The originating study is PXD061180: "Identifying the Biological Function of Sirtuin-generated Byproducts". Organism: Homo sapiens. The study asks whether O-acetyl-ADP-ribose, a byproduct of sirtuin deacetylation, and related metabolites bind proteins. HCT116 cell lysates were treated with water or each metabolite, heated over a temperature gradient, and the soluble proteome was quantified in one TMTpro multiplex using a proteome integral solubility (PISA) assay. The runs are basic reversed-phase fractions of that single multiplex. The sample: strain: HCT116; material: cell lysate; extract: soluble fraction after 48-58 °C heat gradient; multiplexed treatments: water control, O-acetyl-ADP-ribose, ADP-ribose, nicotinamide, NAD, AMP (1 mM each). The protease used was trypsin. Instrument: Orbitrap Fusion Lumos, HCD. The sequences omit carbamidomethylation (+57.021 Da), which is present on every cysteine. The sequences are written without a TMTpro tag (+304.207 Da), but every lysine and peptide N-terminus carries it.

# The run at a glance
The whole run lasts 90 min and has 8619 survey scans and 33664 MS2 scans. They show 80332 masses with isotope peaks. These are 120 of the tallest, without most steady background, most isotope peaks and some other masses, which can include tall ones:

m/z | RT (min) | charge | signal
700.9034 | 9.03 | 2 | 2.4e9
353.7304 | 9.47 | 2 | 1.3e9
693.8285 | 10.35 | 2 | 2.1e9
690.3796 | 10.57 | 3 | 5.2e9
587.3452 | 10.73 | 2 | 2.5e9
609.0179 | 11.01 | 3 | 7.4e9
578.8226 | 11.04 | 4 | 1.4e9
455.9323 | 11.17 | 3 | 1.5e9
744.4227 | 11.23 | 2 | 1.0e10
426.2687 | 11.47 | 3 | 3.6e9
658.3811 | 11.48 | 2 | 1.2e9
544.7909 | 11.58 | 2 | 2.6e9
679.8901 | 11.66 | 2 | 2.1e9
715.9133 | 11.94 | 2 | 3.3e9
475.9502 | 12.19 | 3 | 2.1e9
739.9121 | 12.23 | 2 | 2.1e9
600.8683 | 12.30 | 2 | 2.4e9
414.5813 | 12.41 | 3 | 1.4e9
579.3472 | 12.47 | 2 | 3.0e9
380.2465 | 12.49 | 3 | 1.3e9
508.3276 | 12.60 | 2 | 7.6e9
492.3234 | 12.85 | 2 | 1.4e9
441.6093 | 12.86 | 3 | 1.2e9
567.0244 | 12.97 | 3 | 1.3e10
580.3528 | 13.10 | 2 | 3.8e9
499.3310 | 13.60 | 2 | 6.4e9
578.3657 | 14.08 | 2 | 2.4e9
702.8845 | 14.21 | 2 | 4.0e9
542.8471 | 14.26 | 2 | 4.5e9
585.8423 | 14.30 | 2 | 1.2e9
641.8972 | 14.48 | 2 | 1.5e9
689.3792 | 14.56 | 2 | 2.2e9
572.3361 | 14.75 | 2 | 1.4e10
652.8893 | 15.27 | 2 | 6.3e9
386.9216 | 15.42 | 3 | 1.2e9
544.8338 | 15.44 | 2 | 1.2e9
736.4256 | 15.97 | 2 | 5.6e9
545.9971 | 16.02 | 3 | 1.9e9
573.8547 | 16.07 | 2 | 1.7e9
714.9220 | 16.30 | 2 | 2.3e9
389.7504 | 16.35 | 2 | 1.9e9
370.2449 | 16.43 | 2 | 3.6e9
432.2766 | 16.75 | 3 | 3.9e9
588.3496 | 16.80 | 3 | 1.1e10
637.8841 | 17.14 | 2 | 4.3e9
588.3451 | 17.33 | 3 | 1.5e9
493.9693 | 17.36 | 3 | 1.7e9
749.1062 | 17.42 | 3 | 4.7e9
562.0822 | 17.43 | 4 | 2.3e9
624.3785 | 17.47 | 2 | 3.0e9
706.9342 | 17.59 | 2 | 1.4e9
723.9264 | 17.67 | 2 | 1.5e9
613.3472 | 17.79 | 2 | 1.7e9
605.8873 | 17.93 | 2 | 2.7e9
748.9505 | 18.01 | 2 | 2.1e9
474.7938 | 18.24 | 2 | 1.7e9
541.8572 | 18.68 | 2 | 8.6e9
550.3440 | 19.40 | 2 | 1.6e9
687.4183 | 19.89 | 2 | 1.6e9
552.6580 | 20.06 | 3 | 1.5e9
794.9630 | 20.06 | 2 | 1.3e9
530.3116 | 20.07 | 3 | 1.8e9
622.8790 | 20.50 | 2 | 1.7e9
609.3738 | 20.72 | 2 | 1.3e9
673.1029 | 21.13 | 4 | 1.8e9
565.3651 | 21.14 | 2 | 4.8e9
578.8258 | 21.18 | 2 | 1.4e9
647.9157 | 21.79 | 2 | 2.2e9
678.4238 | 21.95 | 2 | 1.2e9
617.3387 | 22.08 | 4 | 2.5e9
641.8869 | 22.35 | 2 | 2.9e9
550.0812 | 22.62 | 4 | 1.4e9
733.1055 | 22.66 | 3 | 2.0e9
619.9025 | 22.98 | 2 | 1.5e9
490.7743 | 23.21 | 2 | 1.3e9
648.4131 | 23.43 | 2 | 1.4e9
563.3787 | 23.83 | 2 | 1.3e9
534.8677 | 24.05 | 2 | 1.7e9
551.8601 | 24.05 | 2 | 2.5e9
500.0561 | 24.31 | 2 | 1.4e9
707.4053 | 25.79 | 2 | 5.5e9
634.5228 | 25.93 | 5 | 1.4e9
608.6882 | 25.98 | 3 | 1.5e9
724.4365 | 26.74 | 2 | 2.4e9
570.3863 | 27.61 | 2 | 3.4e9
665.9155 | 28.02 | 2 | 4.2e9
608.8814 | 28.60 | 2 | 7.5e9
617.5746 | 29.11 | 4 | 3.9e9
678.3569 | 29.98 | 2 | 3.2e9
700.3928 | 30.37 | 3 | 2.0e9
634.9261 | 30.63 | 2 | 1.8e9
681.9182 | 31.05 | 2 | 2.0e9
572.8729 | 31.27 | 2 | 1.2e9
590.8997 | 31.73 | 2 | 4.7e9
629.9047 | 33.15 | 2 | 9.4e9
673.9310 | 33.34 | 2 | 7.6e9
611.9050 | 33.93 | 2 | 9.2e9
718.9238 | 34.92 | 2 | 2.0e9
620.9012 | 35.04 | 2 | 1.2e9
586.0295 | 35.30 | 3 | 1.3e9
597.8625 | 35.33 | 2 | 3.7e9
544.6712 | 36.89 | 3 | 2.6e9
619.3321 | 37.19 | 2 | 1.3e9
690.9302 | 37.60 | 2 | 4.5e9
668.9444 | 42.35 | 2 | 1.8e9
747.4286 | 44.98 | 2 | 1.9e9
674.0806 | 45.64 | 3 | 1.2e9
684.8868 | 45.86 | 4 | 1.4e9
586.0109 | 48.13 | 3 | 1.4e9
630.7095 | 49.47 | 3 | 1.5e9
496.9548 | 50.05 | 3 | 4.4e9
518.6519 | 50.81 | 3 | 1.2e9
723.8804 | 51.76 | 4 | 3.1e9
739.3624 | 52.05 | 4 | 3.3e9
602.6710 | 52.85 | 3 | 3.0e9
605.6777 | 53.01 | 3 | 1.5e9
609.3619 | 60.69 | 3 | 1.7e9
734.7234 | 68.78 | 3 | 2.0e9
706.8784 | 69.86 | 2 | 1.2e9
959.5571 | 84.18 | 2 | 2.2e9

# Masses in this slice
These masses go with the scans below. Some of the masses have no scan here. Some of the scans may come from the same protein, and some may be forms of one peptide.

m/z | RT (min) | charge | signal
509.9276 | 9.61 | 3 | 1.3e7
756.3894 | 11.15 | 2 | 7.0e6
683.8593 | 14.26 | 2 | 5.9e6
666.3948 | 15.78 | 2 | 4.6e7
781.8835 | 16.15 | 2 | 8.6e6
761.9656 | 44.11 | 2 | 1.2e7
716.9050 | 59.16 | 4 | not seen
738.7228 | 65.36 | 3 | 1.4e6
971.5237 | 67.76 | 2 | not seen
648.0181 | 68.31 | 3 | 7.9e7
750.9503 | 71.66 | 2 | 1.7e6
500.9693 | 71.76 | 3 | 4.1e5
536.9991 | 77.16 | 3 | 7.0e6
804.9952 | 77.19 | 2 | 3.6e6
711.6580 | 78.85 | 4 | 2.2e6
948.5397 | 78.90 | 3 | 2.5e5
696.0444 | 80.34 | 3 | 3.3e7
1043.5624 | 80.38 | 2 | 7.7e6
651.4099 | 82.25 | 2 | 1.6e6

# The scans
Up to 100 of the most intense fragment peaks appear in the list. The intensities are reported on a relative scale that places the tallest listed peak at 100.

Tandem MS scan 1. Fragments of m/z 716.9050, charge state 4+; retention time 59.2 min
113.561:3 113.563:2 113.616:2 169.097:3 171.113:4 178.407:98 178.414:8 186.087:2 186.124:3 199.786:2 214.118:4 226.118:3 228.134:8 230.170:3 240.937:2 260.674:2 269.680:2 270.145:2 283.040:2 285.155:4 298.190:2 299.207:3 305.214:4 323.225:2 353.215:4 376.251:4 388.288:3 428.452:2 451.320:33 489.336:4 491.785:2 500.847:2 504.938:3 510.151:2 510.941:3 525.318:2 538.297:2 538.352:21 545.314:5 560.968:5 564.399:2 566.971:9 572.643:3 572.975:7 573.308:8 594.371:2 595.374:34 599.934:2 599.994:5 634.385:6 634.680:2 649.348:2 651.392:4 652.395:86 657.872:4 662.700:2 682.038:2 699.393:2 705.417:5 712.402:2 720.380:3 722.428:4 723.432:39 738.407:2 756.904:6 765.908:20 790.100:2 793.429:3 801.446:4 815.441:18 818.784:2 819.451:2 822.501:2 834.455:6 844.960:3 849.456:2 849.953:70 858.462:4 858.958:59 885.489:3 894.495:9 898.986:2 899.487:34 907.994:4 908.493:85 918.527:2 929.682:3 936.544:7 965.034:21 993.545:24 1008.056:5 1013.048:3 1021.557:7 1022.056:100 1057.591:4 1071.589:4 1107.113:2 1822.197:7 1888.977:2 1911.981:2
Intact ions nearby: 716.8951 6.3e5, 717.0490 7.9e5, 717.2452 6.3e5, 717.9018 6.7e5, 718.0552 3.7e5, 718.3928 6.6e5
Proposed peptide: ALSEEVRPQDTVSVIGGVAGGSK - confident
From: Puromycin-sensitive aminopeptidase (NPEPPS, P55786)
Fragment assignments: 451.320: y1+; 538.352: y2+; 269.680: y2++; 595.374: y3+; 298.190: y3++; 652.395: y4+; 723.432: y5+; 822.501: y6+; 936.544: y8+; 525.318: y9++; 376.251: b1+; 489.336: b2+; 705.417: b4+; 834.455: b5+; 545.314: b7++; 657.872: b9++; 765.908: b11++; 815.441: b12++; 858.958: b13++; 908.493: b14++; 965.034: b15++; 993.545: b16++; 1022.056: b17++; 1071.589: b18++; 1107.113: b19++; 260.674: y2-H2O++; 634.385: y4-H2O+; 353.215: y5-H2O++; 918.527: y8-H2O+; 756.904: b11-H2O++; 849.953: b13-H2O++; 899.487: b14-H2O++; 1013.048: b17-H2O++; 712.402: prec-H2O++++; 171.113: internal-IG; 186.087: internal-AGG; 214.118: internal-GGV; 226.118: internal-PQ; 228.134: internal-IGG; 285.155: internal-GGVA; 305.214: whole tag

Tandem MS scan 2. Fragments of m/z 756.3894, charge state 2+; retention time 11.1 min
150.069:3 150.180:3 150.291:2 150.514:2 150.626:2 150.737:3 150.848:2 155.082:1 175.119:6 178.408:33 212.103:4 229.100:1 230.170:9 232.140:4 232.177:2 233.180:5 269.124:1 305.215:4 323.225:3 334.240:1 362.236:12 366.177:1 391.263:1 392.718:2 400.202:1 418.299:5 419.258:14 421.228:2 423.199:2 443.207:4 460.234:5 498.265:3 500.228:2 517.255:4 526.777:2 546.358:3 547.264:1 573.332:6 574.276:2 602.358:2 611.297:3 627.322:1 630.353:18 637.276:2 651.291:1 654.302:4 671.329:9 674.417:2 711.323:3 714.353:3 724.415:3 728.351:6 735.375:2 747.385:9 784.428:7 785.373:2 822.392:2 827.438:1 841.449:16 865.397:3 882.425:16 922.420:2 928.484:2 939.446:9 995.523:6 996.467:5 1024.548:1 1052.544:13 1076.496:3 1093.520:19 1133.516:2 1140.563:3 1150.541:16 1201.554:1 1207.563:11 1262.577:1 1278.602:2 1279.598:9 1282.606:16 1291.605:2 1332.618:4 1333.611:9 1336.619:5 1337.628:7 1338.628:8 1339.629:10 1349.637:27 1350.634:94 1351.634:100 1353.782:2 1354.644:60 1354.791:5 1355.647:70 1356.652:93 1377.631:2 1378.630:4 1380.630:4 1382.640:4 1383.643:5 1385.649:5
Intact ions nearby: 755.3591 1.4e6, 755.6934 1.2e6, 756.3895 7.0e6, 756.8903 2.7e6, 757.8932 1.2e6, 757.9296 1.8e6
Proposed peptide: GGPGGPGGPGGPMGR - confident
From: RNA-binding protein EWS (EWSR1, Q01844)
Fragment assignments: 175.119: y1+; 232.140: y2+; 460.234: y4+; 517.255: y5+; 574.276: y6+; 671.329: y7+; 728.351: y8+; 785.373: y9+; 882.425: y10+; 939.446: y11+; 996.467: y12+; 1093.520: y13+; 547.264: y13++; 1150.541: y14+; 362.236: b1+; 419.258: b2+; 573.332: b4+; 630.353: b5+; 784.428: b7+; 841.449: b8+; 995.523: b10+; 1052.544: b11+; 443.207: y4-NH3+; 500.228: y5-NH3+; 654.302: y7-NH3+; 711.323: y8-NH3+; 865.397: y10-NH3+; 922.420: y11-NH3+; 1076.496: y13-NH3+; 1133.516: y14-NH3+; 334.240: a1+; 391.263: a2+; 602.358: a5+; 1024.548: a11+; 747.385: prec-H2O++; 212.103: internal-GPG; 269.124: internal-GPGG; 366.177: internal-PGGPG; 423.199: internal-PGGPGG; 305.215: whole tag

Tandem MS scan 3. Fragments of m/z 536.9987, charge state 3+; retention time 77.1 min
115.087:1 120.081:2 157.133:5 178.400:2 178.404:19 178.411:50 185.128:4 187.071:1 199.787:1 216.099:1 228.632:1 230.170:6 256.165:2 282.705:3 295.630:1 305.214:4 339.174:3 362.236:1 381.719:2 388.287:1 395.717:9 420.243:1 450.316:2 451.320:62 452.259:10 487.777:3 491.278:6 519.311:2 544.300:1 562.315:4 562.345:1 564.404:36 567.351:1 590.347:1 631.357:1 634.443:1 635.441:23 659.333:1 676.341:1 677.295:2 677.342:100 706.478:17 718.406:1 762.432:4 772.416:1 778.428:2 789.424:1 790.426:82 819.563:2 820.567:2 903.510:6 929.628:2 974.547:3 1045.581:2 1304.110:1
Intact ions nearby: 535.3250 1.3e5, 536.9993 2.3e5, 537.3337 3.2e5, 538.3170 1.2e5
Proposed peptide: GEADILAALK - confident
From: Tripartite motif-containing protein 26 (TRIM26, Q12899)
Fragment assignments: 451.320: y1+; 564.404: y2+; 282.705: y2++; 635.441: y3+; 706.478: y4+; 819.563: y5+; 362.236: b1+; 491.278: b2+; 562.315: b3+; 677.342: b4+; 790.426: b5+; 903.510: b6+; 974.547: b7+; 1045.581: b8+; 544.300: b3-H2O+; 659.333: b4-H2O+; 772.416: b5-H2O+; 762.432: a5+; 157.133: internal-LA-CO; 185.128: internal-LA; 187.071: internal-AD; 256.165: internal-LAA; 305.214: whole tag

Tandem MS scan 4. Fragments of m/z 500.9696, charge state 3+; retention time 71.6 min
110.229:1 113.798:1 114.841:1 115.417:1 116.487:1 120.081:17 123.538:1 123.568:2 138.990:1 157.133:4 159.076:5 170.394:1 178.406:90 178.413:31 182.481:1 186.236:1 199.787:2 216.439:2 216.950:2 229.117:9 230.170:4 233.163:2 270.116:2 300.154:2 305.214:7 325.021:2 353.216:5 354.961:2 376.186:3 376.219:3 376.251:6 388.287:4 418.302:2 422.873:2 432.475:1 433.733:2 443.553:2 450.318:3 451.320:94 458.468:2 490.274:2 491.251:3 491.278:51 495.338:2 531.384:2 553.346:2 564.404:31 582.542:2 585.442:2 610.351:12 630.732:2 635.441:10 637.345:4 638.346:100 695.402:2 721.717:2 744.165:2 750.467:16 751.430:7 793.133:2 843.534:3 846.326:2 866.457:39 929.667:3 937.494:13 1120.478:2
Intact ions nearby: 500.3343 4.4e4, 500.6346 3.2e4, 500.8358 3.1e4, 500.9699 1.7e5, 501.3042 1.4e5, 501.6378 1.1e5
Proposed peptide: ADFIDALK - confident
From: NPC intracellular cholesterol transporter 1 (NPC1, O15118)
Fragment assignments: 451.320: y1+; 564.404: y2+; 635.441: y3+; 750.467: y4+; 376.251: b1+; 491.278: b2+; 638.346: b3+; 751.430: b4+; 866.457: b5+; 937.494: b6+; 610.351: a3+; 229.117: internal-ID; 300.154: internal-IDA; 376.186: internal-DFI; 120.081: imm(F); 305.214: whole tag

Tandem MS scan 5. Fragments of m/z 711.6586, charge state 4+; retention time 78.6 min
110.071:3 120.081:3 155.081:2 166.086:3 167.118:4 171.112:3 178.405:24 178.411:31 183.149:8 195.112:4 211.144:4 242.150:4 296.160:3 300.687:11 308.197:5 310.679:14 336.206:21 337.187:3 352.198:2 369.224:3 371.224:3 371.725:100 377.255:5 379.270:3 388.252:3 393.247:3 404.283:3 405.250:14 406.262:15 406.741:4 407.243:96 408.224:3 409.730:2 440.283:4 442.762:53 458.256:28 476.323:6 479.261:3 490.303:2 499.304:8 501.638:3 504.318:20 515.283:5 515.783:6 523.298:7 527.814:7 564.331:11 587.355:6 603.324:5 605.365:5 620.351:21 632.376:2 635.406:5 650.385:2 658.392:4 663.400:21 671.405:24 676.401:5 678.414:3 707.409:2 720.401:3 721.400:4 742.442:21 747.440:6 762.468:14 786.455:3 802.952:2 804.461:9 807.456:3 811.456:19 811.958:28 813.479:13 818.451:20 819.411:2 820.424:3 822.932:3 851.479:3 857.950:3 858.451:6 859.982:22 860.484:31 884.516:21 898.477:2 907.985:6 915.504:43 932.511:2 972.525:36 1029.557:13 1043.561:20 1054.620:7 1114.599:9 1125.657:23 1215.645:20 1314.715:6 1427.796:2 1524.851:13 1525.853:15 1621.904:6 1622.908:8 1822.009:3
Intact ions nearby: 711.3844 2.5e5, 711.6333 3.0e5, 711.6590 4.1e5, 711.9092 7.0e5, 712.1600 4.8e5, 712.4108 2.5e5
Proposed peptide: TPPAAAALGAPPPLVTAAGPPTPPGPPR - confident
From: Fibrosin-1-like protein (FBRSL1, Q9HCM7)
Fragment assignments: 369.224: y3+; 523.298: y5+; 620.351: y6+; 310.679: y6++; 721.400: y7+; 818.451: y8+; 409.730: y8++; 915.504: y9+; 458.256: y9++; 972.525: y10+; 1043.561: y11+; 1114.599: y12+; 1215.645: y13+; 1314.715: y14+; 1427.796: y15+; 1524.851: y16+; 1621.904: y17+; 811.456: y17++; 859.982: y18++; 406.262: b1+; 671.405: b4+; 742.442: b5+; 813.479: b6+; 884.516: b7+; 1054.620: b9+; 1125.657: b10+; 352.198: y3-NH3+; 603.324: y6-NH3+; 898.477: y9-NH3+; 242.150: internal-ALG; 296.160: internal-PPT; 308.197: internal-PPL; 337.187: internal-PPAA; 405.250: internal-PPPL; 408.224: internal-PPAAA; 479.261: internal-PPAAAA; 504.318: internal-PPPLV; 605.365: internal-PPPLVT; 811.958: y17++ isotope; 860.484: y18++ isotope; 1525.853: y16+ isotope; 1622.908: y17+ isotope

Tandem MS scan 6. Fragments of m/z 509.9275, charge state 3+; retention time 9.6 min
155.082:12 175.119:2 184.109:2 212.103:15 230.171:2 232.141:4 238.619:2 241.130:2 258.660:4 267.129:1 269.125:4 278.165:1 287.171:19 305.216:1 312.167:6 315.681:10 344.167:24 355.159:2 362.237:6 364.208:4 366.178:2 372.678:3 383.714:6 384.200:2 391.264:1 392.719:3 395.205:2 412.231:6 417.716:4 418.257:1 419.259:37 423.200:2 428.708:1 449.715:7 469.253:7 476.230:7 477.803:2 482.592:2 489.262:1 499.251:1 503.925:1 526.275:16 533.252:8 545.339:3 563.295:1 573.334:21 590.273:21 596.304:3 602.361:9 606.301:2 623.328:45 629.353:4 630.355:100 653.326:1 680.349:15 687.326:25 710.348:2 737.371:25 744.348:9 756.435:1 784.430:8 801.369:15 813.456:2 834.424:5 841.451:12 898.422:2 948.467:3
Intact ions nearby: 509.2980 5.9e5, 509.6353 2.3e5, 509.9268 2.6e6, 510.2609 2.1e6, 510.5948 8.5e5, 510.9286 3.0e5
Compared with scan 2, this peptide measures about 16.00 Da heavier. The peaks in common include that scan's b1+, b2+, b4+, b5+, b7+, b8+, y1+ and y2+. Shifted by that mass: that scan's y4+ to 476.230, y5+ to 533.252, y6+ to 590.273, y7+ to 687.326, y8+ to 744.348.
Proposed peptide: GGPGGPGGPGGPM(ox)GR - confident
From: RNA-binding protein EWS (EWSR1, Q01844)
Fragment assignments: 175.119: y1+; 232.141: y2+; 476.230: y4+; 238.619: y4++; 533.252: y5+; 267.129: y5++; 590.273: y6+; 687.326: y7+; 344.167: y7++; 744.348: y8+; 372.678: y8++; 801.369: y9+; 898.422: y10+; 449.715: y10++; 362.237: b1+; 419.259: b2+; 573.334: b4+; 630.355: b5+; 784.430: b7+; 841.451: b8+; 412.231: y4-CH4SO+; 469.253: y5-CH4SO+; 526.275: y6-CH4SO+; 623.328: y7-CH4SO+; 312.167: y7-CH4SO++; 680.349: y8-CH4SO+; 737.371: y9-CH4SO+; 834.424: y10-CH4SO+; 417.716: y10-CH4SO++; 948.467: y12-CH4SO+; 391.264: a2+; 545.339: a4+; 602.361: a5+; 756.435: a7+; 813.456: a8+; 503.925: prec-H2O+++; 155.082: internal-GP; 212.103: internal-GPG; 269.125: internal-GPGG; 366.178: internal-PGGPG; 423.200: internal-PGGPGG; 305.216: whole tag

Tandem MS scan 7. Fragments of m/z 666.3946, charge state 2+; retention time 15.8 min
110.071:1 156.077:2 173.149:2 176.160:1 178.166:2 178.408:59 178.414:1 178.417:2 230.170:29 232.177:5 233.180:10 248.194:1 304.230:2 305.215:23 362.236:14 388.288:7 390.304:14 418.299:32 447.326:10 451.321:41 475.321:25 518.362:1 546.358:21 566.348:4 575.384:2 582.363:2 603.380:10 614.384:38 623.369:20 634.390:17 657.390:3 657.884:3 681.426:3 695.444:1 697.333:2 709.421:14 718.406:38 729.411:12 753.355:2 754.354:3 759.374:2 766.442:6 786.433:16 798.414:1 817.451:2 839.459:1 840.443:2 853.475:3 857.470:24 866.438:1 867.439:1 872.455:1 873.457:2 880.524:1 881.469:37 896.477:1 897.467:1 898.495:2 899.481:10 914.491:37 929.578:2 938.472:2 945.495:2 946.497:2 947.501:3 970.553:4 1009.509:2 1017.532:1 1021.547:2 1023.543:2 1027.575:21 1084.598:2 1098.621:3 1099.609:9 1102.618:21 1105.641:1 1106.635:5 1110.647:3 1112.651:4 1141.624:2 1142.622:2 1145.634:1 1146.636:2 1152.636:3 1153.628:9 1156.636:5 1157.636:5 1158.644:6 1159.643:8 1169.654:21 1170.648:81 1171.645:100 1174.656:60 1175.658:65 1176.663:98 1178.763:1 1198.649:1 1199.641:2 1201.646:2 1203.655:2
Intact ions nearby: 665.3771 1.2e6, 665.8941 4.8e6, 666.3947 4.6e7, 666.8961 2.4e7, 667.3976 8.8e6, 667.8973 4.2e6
Proposed peptide: GIAYGDK - confident
From: NPC intracellular cholesterol transporter 1 (NPC1, O15118)
Fragment assignments: 451.321: y1+; 566.348: y2+; 623.369: y3+; 786.433: y4+; 857.470: y5+; 970.553: y6+; 362.236: b1+; 475.321: b2+; 546.358: b3+; 709.421: b4+; 766.442: b5+; 881.469: b6+; 839.459: y5-H2O+; 840.443: y5-NH3+; 447.326: a2+; 518.362: a3+; 681.426: a4+; 853.475: a6+; 657.390: prec-H2O++; 657.884: prec-NH3++; 305.215: whole tag

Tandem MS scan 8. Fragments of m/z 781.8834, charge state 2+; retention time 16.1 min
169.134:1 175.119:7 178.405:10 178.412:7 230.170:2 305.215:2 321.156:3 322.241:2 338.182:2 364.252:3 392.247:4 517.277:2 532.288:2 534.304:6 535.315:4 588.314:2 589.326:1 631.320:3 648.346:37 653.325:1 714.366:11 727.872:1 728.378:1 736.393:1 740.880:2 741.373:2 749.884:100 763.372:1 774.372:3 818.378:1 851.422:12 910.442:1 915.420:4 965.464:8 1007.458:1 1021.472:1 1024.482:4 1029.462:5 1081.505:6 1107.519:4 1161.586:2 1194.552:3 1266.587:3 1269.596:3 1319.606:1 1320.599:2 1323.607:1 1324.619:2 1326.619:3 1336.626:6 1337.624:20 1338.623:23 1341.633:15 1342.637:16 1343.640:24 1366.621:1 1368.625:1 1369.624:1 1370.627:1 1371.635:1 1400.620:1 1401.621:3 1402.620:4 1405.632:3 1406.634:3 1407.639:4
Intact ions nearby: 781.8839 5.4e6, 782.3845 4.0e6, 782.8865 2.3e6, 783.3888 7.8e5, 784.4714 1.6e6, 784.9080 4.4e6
Proposed peptide: SM(ox)NFDNPVYR - confident
From: Low-density lipoprotein receptor-related protein 8 (LRP8, Q14114)
Fragment assignments: 175.119: y1+; 338.182: y2+; 534.304: y4+; 648.346: y5+; 763.372: y6+; 910.442: y7+; 1024.482: y8+; 392.247: b1+; 653.325: b3+; 915.420: b5+; 1029.462: b6+; 321.156: y2-NH3+; 517.277: y4-NH3+; 631.320: y5-NH3+; 1007.458: y8-NH3+; 1107.519: y9-CH4SO+; 589.326: b3-CH4SO+; 736.393: b4-CH4SO+; 851.422: b5-CH4SO+; 965.464: b6-CH4SO+; 1161.586: b8-CH4SO+; 1370.627: b9-H2O+; 364.252: a1+; 749.884: prec-CH4SO++; 305.215: whole tag; 1371.635: b9-H2O+ isotope

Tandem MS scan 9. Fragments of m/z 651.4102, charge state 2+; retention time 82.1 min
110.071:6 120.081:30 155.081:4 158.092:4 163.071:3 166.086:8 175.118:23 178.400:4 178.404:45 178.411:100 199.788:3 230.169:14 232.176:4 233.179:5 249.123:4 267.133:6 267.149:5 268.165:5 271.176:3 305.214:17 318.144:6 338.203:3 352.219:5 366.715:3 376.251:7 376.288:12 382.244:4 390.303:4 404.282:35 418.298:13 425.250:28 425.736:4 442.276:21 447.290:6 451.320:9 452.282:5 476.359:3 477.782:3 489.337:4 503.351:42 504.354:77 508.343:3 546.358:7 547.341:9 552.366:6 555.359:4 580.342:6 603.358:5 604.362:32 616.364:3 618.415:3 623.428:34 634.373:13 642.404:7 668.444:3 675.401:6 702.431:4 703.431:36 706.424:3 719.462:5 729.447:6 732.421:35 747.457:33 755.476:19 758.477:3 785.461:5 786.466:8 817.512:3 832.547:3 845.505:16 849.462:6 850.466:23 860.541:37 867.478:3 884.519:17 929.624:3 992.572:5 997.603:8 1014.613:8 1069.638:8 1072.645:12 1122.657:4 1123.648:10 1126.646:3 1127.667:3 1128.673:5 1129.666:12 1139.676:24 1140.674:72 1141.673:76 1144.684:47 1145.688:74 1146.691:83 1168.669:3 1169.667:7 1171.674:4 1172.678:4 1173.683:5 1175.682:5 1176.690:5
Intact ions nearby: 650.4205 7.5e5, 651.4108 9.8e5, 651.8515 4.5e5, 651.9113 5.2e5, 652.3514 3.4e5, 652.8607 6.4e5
Proposed peptide: LESLLPGIR - confident
From: Puromycin-sensitive aminopeptidase (NPEPPS, P55786)
Fragment assignments: 175.118: y1+; 442.276: y4+; 555.359: y5+; 668.444: y6+; 755.476: y7+; 884.519: y8+; 418.298: b1+; 547.341: b2+; 634.373: b3+; 747.457: b4+; 860.541: b5+; 1014.613: b7+; 158.092: y1-NH3+; 271.176: y2-NH3+; 425.250: y4-NH3+; 616.364: b3-H2O+; 729.447: b4-H2O+; 390.303: a1+; 719.462: a4+; 832.547: a5+; 642.404: prec-H2O++; 305.214: whole tag

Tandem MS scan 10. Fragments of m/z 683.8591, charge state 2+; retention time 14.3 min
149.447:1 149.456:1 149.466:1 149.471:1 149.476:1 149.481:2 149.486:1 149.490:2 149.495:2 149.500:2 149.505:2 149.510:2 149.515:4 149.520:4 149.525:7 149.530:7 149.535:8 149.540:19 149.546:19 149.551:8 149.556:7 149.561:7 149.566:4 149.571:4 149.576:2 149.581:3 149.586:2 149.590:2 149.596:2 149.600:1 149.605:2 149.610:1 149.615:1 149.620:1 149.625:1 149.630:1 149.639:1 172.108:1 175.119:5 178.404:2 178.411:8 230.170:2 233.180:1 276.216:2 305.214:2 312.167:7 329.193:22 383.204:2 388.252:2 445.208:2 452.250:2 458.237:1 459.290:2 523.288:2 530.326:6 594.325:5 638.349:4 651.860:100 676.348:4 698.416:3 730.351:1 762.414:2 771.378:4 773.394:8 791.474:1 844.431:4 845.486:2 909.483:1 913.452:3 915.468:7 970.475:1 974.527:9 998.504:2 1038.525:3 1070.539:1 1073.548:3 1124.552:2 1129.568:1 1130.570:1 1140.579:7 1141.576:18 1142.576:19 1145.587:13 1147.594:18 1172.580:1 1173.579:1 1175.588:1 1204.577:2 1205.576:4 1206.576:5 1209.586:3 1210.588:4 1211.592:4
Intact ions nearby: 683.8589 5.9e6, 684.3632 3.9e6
Proposed peptide: M(ox)AAPAFEPGR - confident
From: Exosome complex component RRP45 (EXOSC9, Q06265)
Fragment assignments: 175.119: y1+; 329.193: y3+; 458.237: y4+; 676.348: y6+; 773.394: y7+; 844.431: y8+; 915.468: y9+; 452.250: b1+; 523.288: b2+; 594.325: b3+; 762.414: b5+; 909.483: b6+; 1038.525: b7+; 312.167: y3-NH3+; 459.290: b2-CH4SO+; 530.326: b3-CH4SO+; 698.416: b5-CH4SO+; 845.486: b6-CH4SO+; 974.527: b7-CH4SO+; 651.860: prec-CH4SO++; 305.214: whole tag

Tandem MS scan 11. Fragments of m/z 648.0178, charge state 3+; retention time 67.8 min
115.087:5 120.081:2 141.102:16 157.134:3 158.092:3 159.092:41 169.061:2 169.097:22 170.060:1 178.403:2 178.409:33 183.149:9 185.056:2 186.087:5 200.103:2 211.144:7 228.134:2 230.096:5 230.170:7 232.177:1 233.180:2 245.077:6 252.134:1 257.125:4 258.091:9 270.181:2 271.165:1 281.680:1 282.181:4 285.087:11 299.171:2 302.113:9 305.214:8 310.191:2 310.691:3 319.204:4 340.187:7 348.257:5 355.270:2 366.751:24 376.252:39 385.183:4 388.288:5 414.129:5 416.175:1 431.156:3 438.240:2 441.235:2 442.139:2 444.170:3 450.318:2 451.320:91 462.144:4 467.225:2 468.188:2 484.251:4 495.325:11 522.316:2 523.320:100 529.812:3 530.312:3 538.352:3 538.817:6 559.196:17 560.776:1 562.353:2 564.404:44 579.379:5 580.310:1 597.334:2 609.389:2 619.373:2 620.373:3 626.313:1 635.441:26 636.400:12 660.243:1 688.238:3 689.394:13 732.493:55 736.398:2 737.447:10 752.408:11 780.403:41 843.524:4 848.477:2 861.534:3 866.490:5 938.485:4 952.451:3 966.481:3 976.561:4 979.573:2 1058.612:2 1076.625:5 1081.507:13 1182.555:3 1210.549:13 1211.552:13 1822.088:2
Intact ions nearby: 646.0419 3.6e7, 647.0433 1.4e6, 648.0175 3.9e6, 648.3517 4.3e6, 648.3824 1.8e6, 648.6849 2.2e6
Proposed peptide: AFPCWDEPAIK - confident
From: Puromycin-sensitive aminopeptidase (NPEPPS, P55786)
Fragment assignments: 451.320: y1+; 564.404: y2+; 635.441: y3+; 732.493: y4+; 366.751: y4++; 861.534: y5+; 976.561: y6+; 376.252: b1+; 523.320: b2+; 620.373: b3+; 780.403: b4+; 966.481: b5+; 1081.507: b6+; 1210.549: b7+; 843.524: y5-H2O+; 348.257: a1+; 495.325: a2+; 752.408: a4+; 938.485: a5+; 1182.555: a7+; 141.102: internal-PA-CO; 169.097: internal-PA; 230.096: internal-PC-CO; 245.077: internal-DE; 258.091: internal-PC; 282.181: internal-PAI; 302.113: internal-WD; 431.156: internal-WDE; 444.170: internal-PCW; 462.144: internal-CWD; 559.196: internal-PCWD; 688.238: internal-PCWDE; 120.081: imm(F); 159.092: imm(W); 305.214: whole tag; 1211.552: b7+ isotope

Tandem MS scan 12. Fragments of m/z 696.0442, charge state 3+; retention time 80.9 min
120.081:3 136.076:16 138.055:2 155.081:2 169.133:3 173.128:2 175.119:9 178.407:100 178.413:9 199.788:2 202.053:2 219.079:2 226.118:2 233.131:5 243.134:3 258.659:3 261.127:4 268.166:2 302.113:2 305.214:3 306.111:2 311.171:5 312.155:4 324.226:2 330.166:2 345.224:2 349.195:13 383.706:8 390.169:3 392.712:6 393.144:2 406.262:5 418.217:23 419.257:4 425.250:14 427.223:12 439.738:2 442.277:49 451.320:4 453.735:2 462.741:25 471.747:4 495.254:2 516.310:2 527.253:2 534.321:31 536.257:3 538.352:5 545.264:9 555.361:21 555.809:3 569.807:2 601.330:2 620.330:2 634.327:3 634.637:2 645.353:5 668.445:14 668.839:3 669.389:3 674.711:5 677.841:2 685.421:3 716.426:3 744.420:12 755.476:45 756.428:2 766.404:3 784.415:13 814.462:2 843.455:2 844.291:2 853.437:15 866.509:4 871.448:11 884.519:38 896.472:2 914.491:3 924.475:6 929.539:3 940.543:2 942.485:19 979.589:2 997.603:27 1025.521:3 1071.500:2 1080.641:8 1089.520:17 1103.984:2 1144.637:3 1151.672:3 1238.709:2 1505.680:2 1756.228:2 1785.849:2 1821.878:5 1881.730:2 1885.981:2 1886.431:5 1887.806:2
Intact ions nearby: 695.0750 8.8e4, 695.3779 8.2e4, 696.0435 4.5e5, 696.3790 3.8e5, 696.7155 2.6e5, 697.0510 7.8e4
Relative to scan 9, this peptide measures about 784.30 Da heavier. The peaks in common include that scan's y1+, y4+, y5+, y6+, y7+ and y8+.
Proposed peptide: TQYSSAM(ox)LESLLPGIR - confident
From: Puromycin-sensitive aminopeptidase (NPEPPS, P55786)
Fragment assignments: 175.119: y1+; 345.224: y3+; 442.277: y4+; 555.361: y5+; 668.445: y6+; 755.476: y7+; 884.519: y8+; 997.603: y9+; 1144.637: y10+; 406.262: b1+; 534.321: b2+; 784.415: b4+; 871.448: b5+; 942.485: b6+; 1089.520: b7+; 425.250: y4-NH3+; 866.509: y8-H2O+; 979.589: y9-H2O+; 1080.641: y10-CH4SO+; 1151.672: y11-CH4SO+; 1238.709: y12-CH4SO+; 516.310: b2-H2O+; 766.404: b4-H2O+; 853.437: b5-H2O+; 924.475: b6-H2O+; 1025.521: b7-CH4SO+; 1071.500: b7-H2O+; 669.389: a3+; 843.455: a5+; 914.491: a6+; 674.711: prec-CH4SO+++; 155.081: internal-PG; 219.079: internal-AM(ox); 233.131: internal-M(ox)L-CO; 243.134: internal-LE; 261.127: internal-M(ox)L; 268.166: internal-LPG; 306.111: internal-SAM(ox); 312.155: internal-LES-H2O; 324.226: internal-LLP; 330.166: internal-LES; 390.169: internal-M(ox)LE; 393.144: internal-SSAM(ox); 136.076: imm(Y); 305.214: whole tag

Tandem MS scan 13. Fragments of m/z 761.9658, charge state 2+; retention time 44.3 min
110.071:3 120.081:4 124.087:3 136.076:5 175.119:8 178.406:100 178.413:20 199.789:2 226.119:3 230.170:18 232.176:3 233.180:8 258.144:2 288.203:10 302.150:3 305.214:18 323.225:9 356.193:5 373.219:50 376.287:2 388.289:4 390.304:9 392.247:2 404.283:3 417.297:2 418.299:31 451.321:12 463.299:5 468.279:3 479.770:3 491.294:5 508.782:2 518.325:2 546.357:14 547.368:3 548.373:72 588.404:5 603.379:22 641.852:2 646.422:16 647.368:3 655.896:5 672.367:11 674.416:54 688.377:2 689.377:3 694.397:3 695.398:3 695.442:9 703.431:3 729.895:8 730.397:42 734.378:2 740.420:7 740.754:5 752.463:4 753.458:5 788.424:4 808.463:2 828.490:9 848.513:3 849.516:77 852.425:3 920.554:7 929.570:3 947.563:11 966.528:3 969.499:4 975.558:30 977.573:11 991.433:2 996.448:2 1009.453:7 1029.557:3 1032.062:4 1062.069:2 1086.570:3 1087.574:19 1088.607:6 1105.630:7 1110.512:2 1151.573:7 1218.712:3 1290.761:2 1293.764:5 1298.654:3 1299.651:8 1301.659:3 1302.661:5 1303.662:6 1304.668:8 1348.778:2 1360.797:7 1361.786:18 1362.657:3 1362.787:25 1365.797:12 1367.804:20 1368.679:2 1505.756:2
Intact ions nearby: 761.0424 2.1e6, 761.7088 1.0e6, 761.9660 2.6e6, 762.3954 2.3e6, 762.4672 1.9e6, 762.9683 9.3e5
Proposed peptide: LQGAPGFPK - confident
From: Cytochrome c oxidase assembly factor 7 (COA7, Q96BR5)
Fragment assignments: 451.321: y1+; 548.373: y2+; 695.442: y3+; 752.463: y4+; 849.516: y5+; 920.554: y6+; 977.573: y7+; 1105.630: y8+; 418.299: b1+; 546.357: b2+; 603.379: b3+; 674.416: b4+; 828.490: b6+; 975.558: b7+; 1088.607: y8-NH3+; 390.304: a1+; 646.422: a4+; 947.563: a7+; 753.458: prec-NH3++; 226.119: internal-GAP; 302.150: internal-PGF; 120.081: imm(F); 305.214: whole tag

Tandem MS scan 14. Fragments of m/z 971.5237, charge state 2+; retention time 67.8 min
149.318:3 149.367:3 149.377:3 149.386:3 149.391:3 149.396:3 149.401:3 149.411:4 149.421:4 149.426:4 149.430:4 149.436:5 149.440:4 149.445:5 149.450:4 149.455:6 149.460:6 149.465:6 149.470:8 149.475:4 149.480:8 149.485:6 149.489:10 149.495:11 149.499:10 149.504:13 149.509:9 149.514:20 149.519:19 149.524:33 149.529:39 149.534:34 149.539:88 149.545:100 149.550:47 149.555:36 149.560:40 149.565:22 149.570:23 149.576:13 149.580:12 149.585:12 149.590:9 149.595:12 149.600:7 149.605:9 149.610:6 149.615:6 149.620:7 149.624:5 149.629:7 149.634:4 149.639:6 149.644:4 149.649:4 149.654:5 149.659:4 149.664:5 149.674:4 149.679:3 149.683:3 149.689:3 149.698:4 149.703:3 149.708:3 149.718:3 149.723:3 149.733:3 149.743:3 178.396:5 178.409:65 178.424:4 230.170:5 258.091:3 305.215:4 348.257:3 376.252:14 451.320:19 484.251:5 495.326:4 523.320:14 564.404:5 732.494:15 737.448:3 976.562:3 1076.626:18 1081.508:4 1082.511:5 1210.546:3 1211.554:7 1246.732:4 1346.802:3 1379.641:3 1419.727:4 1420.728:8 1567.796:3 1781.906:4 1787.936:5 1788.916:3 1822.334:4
The same neutral mass as scan 11, in a different charge state and at about the same time. The peaks in common include that scan's b1+, b2+, b6+, b7+, y1+, y2+, y4+ and y6+.
Proposed peptide: AFPCWDEPAIK - probable
From: Puromycin-sensitive aminopeptidase (NPEPPS, P55786)
Fragment assignments: 451.320: y1+; 564.404: y2+; 732.494: y4+; 976.562: y6+; 1419.727: y9+; 376.252: b1+; 523.320: b2+; 1081.508: b6+; 1210.546: b7+; 348.257: a1+; 495.326: a2+; 305.215: whole tag; 1082.511: b6+ isotope

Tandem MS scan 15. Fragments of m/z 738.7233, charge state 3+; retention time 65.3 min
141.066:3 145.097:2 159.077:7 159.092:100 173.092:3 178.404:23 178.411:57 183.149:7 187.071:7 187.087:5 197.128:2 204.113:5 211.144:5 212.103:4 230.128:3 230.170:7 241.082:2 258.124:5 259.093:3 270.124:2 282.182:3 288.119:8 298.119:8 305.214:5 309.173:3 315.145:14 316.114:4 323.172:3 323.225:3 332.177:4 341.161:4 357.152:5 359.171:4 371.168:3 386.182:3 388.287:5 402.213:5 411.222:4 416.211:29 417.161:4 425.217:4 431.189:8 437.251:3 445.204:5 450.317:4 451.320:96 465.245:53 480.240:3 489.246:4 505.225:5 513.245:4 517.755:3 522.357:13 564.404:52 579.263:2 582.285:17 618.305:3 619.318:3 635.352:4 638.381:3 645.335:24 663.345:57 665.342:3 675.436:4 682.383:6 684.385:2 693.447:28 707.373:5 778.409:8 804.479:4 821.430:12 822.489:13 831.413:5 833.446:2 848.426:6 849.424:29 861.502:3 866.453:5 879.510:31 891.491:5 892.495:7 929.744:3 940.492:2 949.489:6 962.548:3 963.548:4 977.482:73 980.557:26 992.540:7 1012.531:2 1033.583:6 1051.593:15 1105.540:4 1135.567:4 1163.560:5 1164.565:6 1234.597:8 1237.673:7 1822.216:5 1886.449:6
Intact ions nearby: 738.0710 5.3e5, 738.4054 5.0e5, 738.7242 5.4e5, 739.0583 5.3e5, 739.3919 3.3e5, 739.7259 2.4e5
Proposed peptide: CPTWQWATGEELK - confident
From: Ubiquitin-like-conjugating enzyme ATG3 (ATG3, Q9NT62)
Fragment assignments: 451.320: y1+; 564.404: y2+; 693.447: y3+; 822.489: y4+; 879.510: y5+; 980.557: y6+; 1051.593: y7+; 1237.673: y8+; 465.245: b1+; 663.345: b3+; 849.424: b4+; 977.482: b5+; 1163.560: b6+; 1234.597: b7+; 675.436: y3-H2O+; 804.479: y4-H2O+; 861.502: y5-H2O+; 962.548: y6-H2O+; 1033.583: y7-H2O+; 866.453: y12-H2O++; 645.335: b3-H2O+; 831.413: b4-H2O+; 437.251: a1+; 635.352: a3+; 821.430: a4+; 949.489: a5+; 1135.567: a6+; 141.066: internal-TG-H2O; 145.097: internal-AT-CO; 159.077: internal-TG; 173.092: internal-AT; 187.071: internal-GE; 230.128: internal-WA-CO; 241.082: internal-EE-H2O; 258.124: internal-WA; 259.093: internal-EE; 288.119: internal-TGE; 315.145: internal-WQ; 316.114: internal-GEE; 341.161: internal-WAT-H2O; 359.171: internal-WAT; 386.182: internal-QWA; 417.161: internal-TGEE; 513.245: internal-PTWQ; 159.092: imm(W); 305.214: whole tag; 1164.565: b6+ isotope

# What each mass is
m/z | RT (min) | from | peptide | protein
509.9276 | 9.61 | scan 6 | GGPGGPGGPGGPM(ox)GR | EWSR1
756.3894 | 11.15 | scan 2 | GGPGGPGGPGGPMGR | EWSR1
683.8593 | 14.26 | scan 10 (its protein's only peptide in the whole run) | M(ox)AAPAFEPGR | EXOSC9 (rests on one peptide)
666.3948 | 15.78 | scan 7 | GIAYGDK | NPC1
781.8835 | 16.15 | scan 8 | SM(ox)NFDNPVYR | LRP8
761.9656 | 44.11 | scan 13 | LQGAPGFPK | COA7
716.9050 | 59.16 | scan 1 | ALSEEVRPQDTVSVIGGVAGGSK | NPEPPS
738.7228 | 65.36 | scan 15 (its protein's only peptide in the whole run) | CPTWQWATGEELK | ATG3 (rests on one peptide)
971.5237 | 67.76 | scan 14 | AFPCWDEPAIK | NPEPPS
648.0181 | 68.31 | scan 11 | AFPCWDEPAIK | NPEPPS
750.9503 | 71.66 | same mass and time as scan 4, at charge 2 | ADFIDALK | NPC1
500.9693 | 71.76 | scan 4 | ADFIDALK | NPC1
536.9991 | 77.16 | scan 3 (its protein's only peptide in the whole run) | GEADILAALK | TRIM26 (rests on one peptide)
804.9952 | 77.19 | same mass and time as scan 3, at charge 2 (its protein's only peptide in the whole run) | GEADILAALK | TRIM26 (rests on one peptide)
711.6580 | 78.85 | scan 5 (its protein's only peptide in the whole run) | TPPAAAALGAPPPLVTAAGPPTPPGPPR | FBRSL1 (rests on one peptide)
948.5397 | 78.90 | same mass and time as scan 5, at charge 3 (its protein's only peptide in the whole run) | TPPAAAALGAPPPLVTAAGPPTPPGPPR | FBRSL1 (rests on one peptide)
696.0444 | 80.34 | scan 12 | TQYSSAM(ox)LESLLPGIR | NPEPPS
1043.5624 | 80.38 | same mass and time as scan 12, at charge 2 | TQYSSAM(ox)LESLLPGIR | NPEPPS
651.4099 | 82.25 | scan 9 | LESLLPGIR | NPEPPS

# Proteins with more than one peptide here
- Scans 1, 9, 11, 12 and 14: 4 peptides of Puromycin-sensitive aminopeptidase (NPEPPS, P55786). These scans cover residues 187-197, 591-606 and 799-821 of its 919 residues.
- Scans 4 and 7: 2 peptides of NPC intracellular cholesterol transporter 1 (NPC1, O15118). These scans cover residues 32-38 and 1049-1056 of its 1278 residues.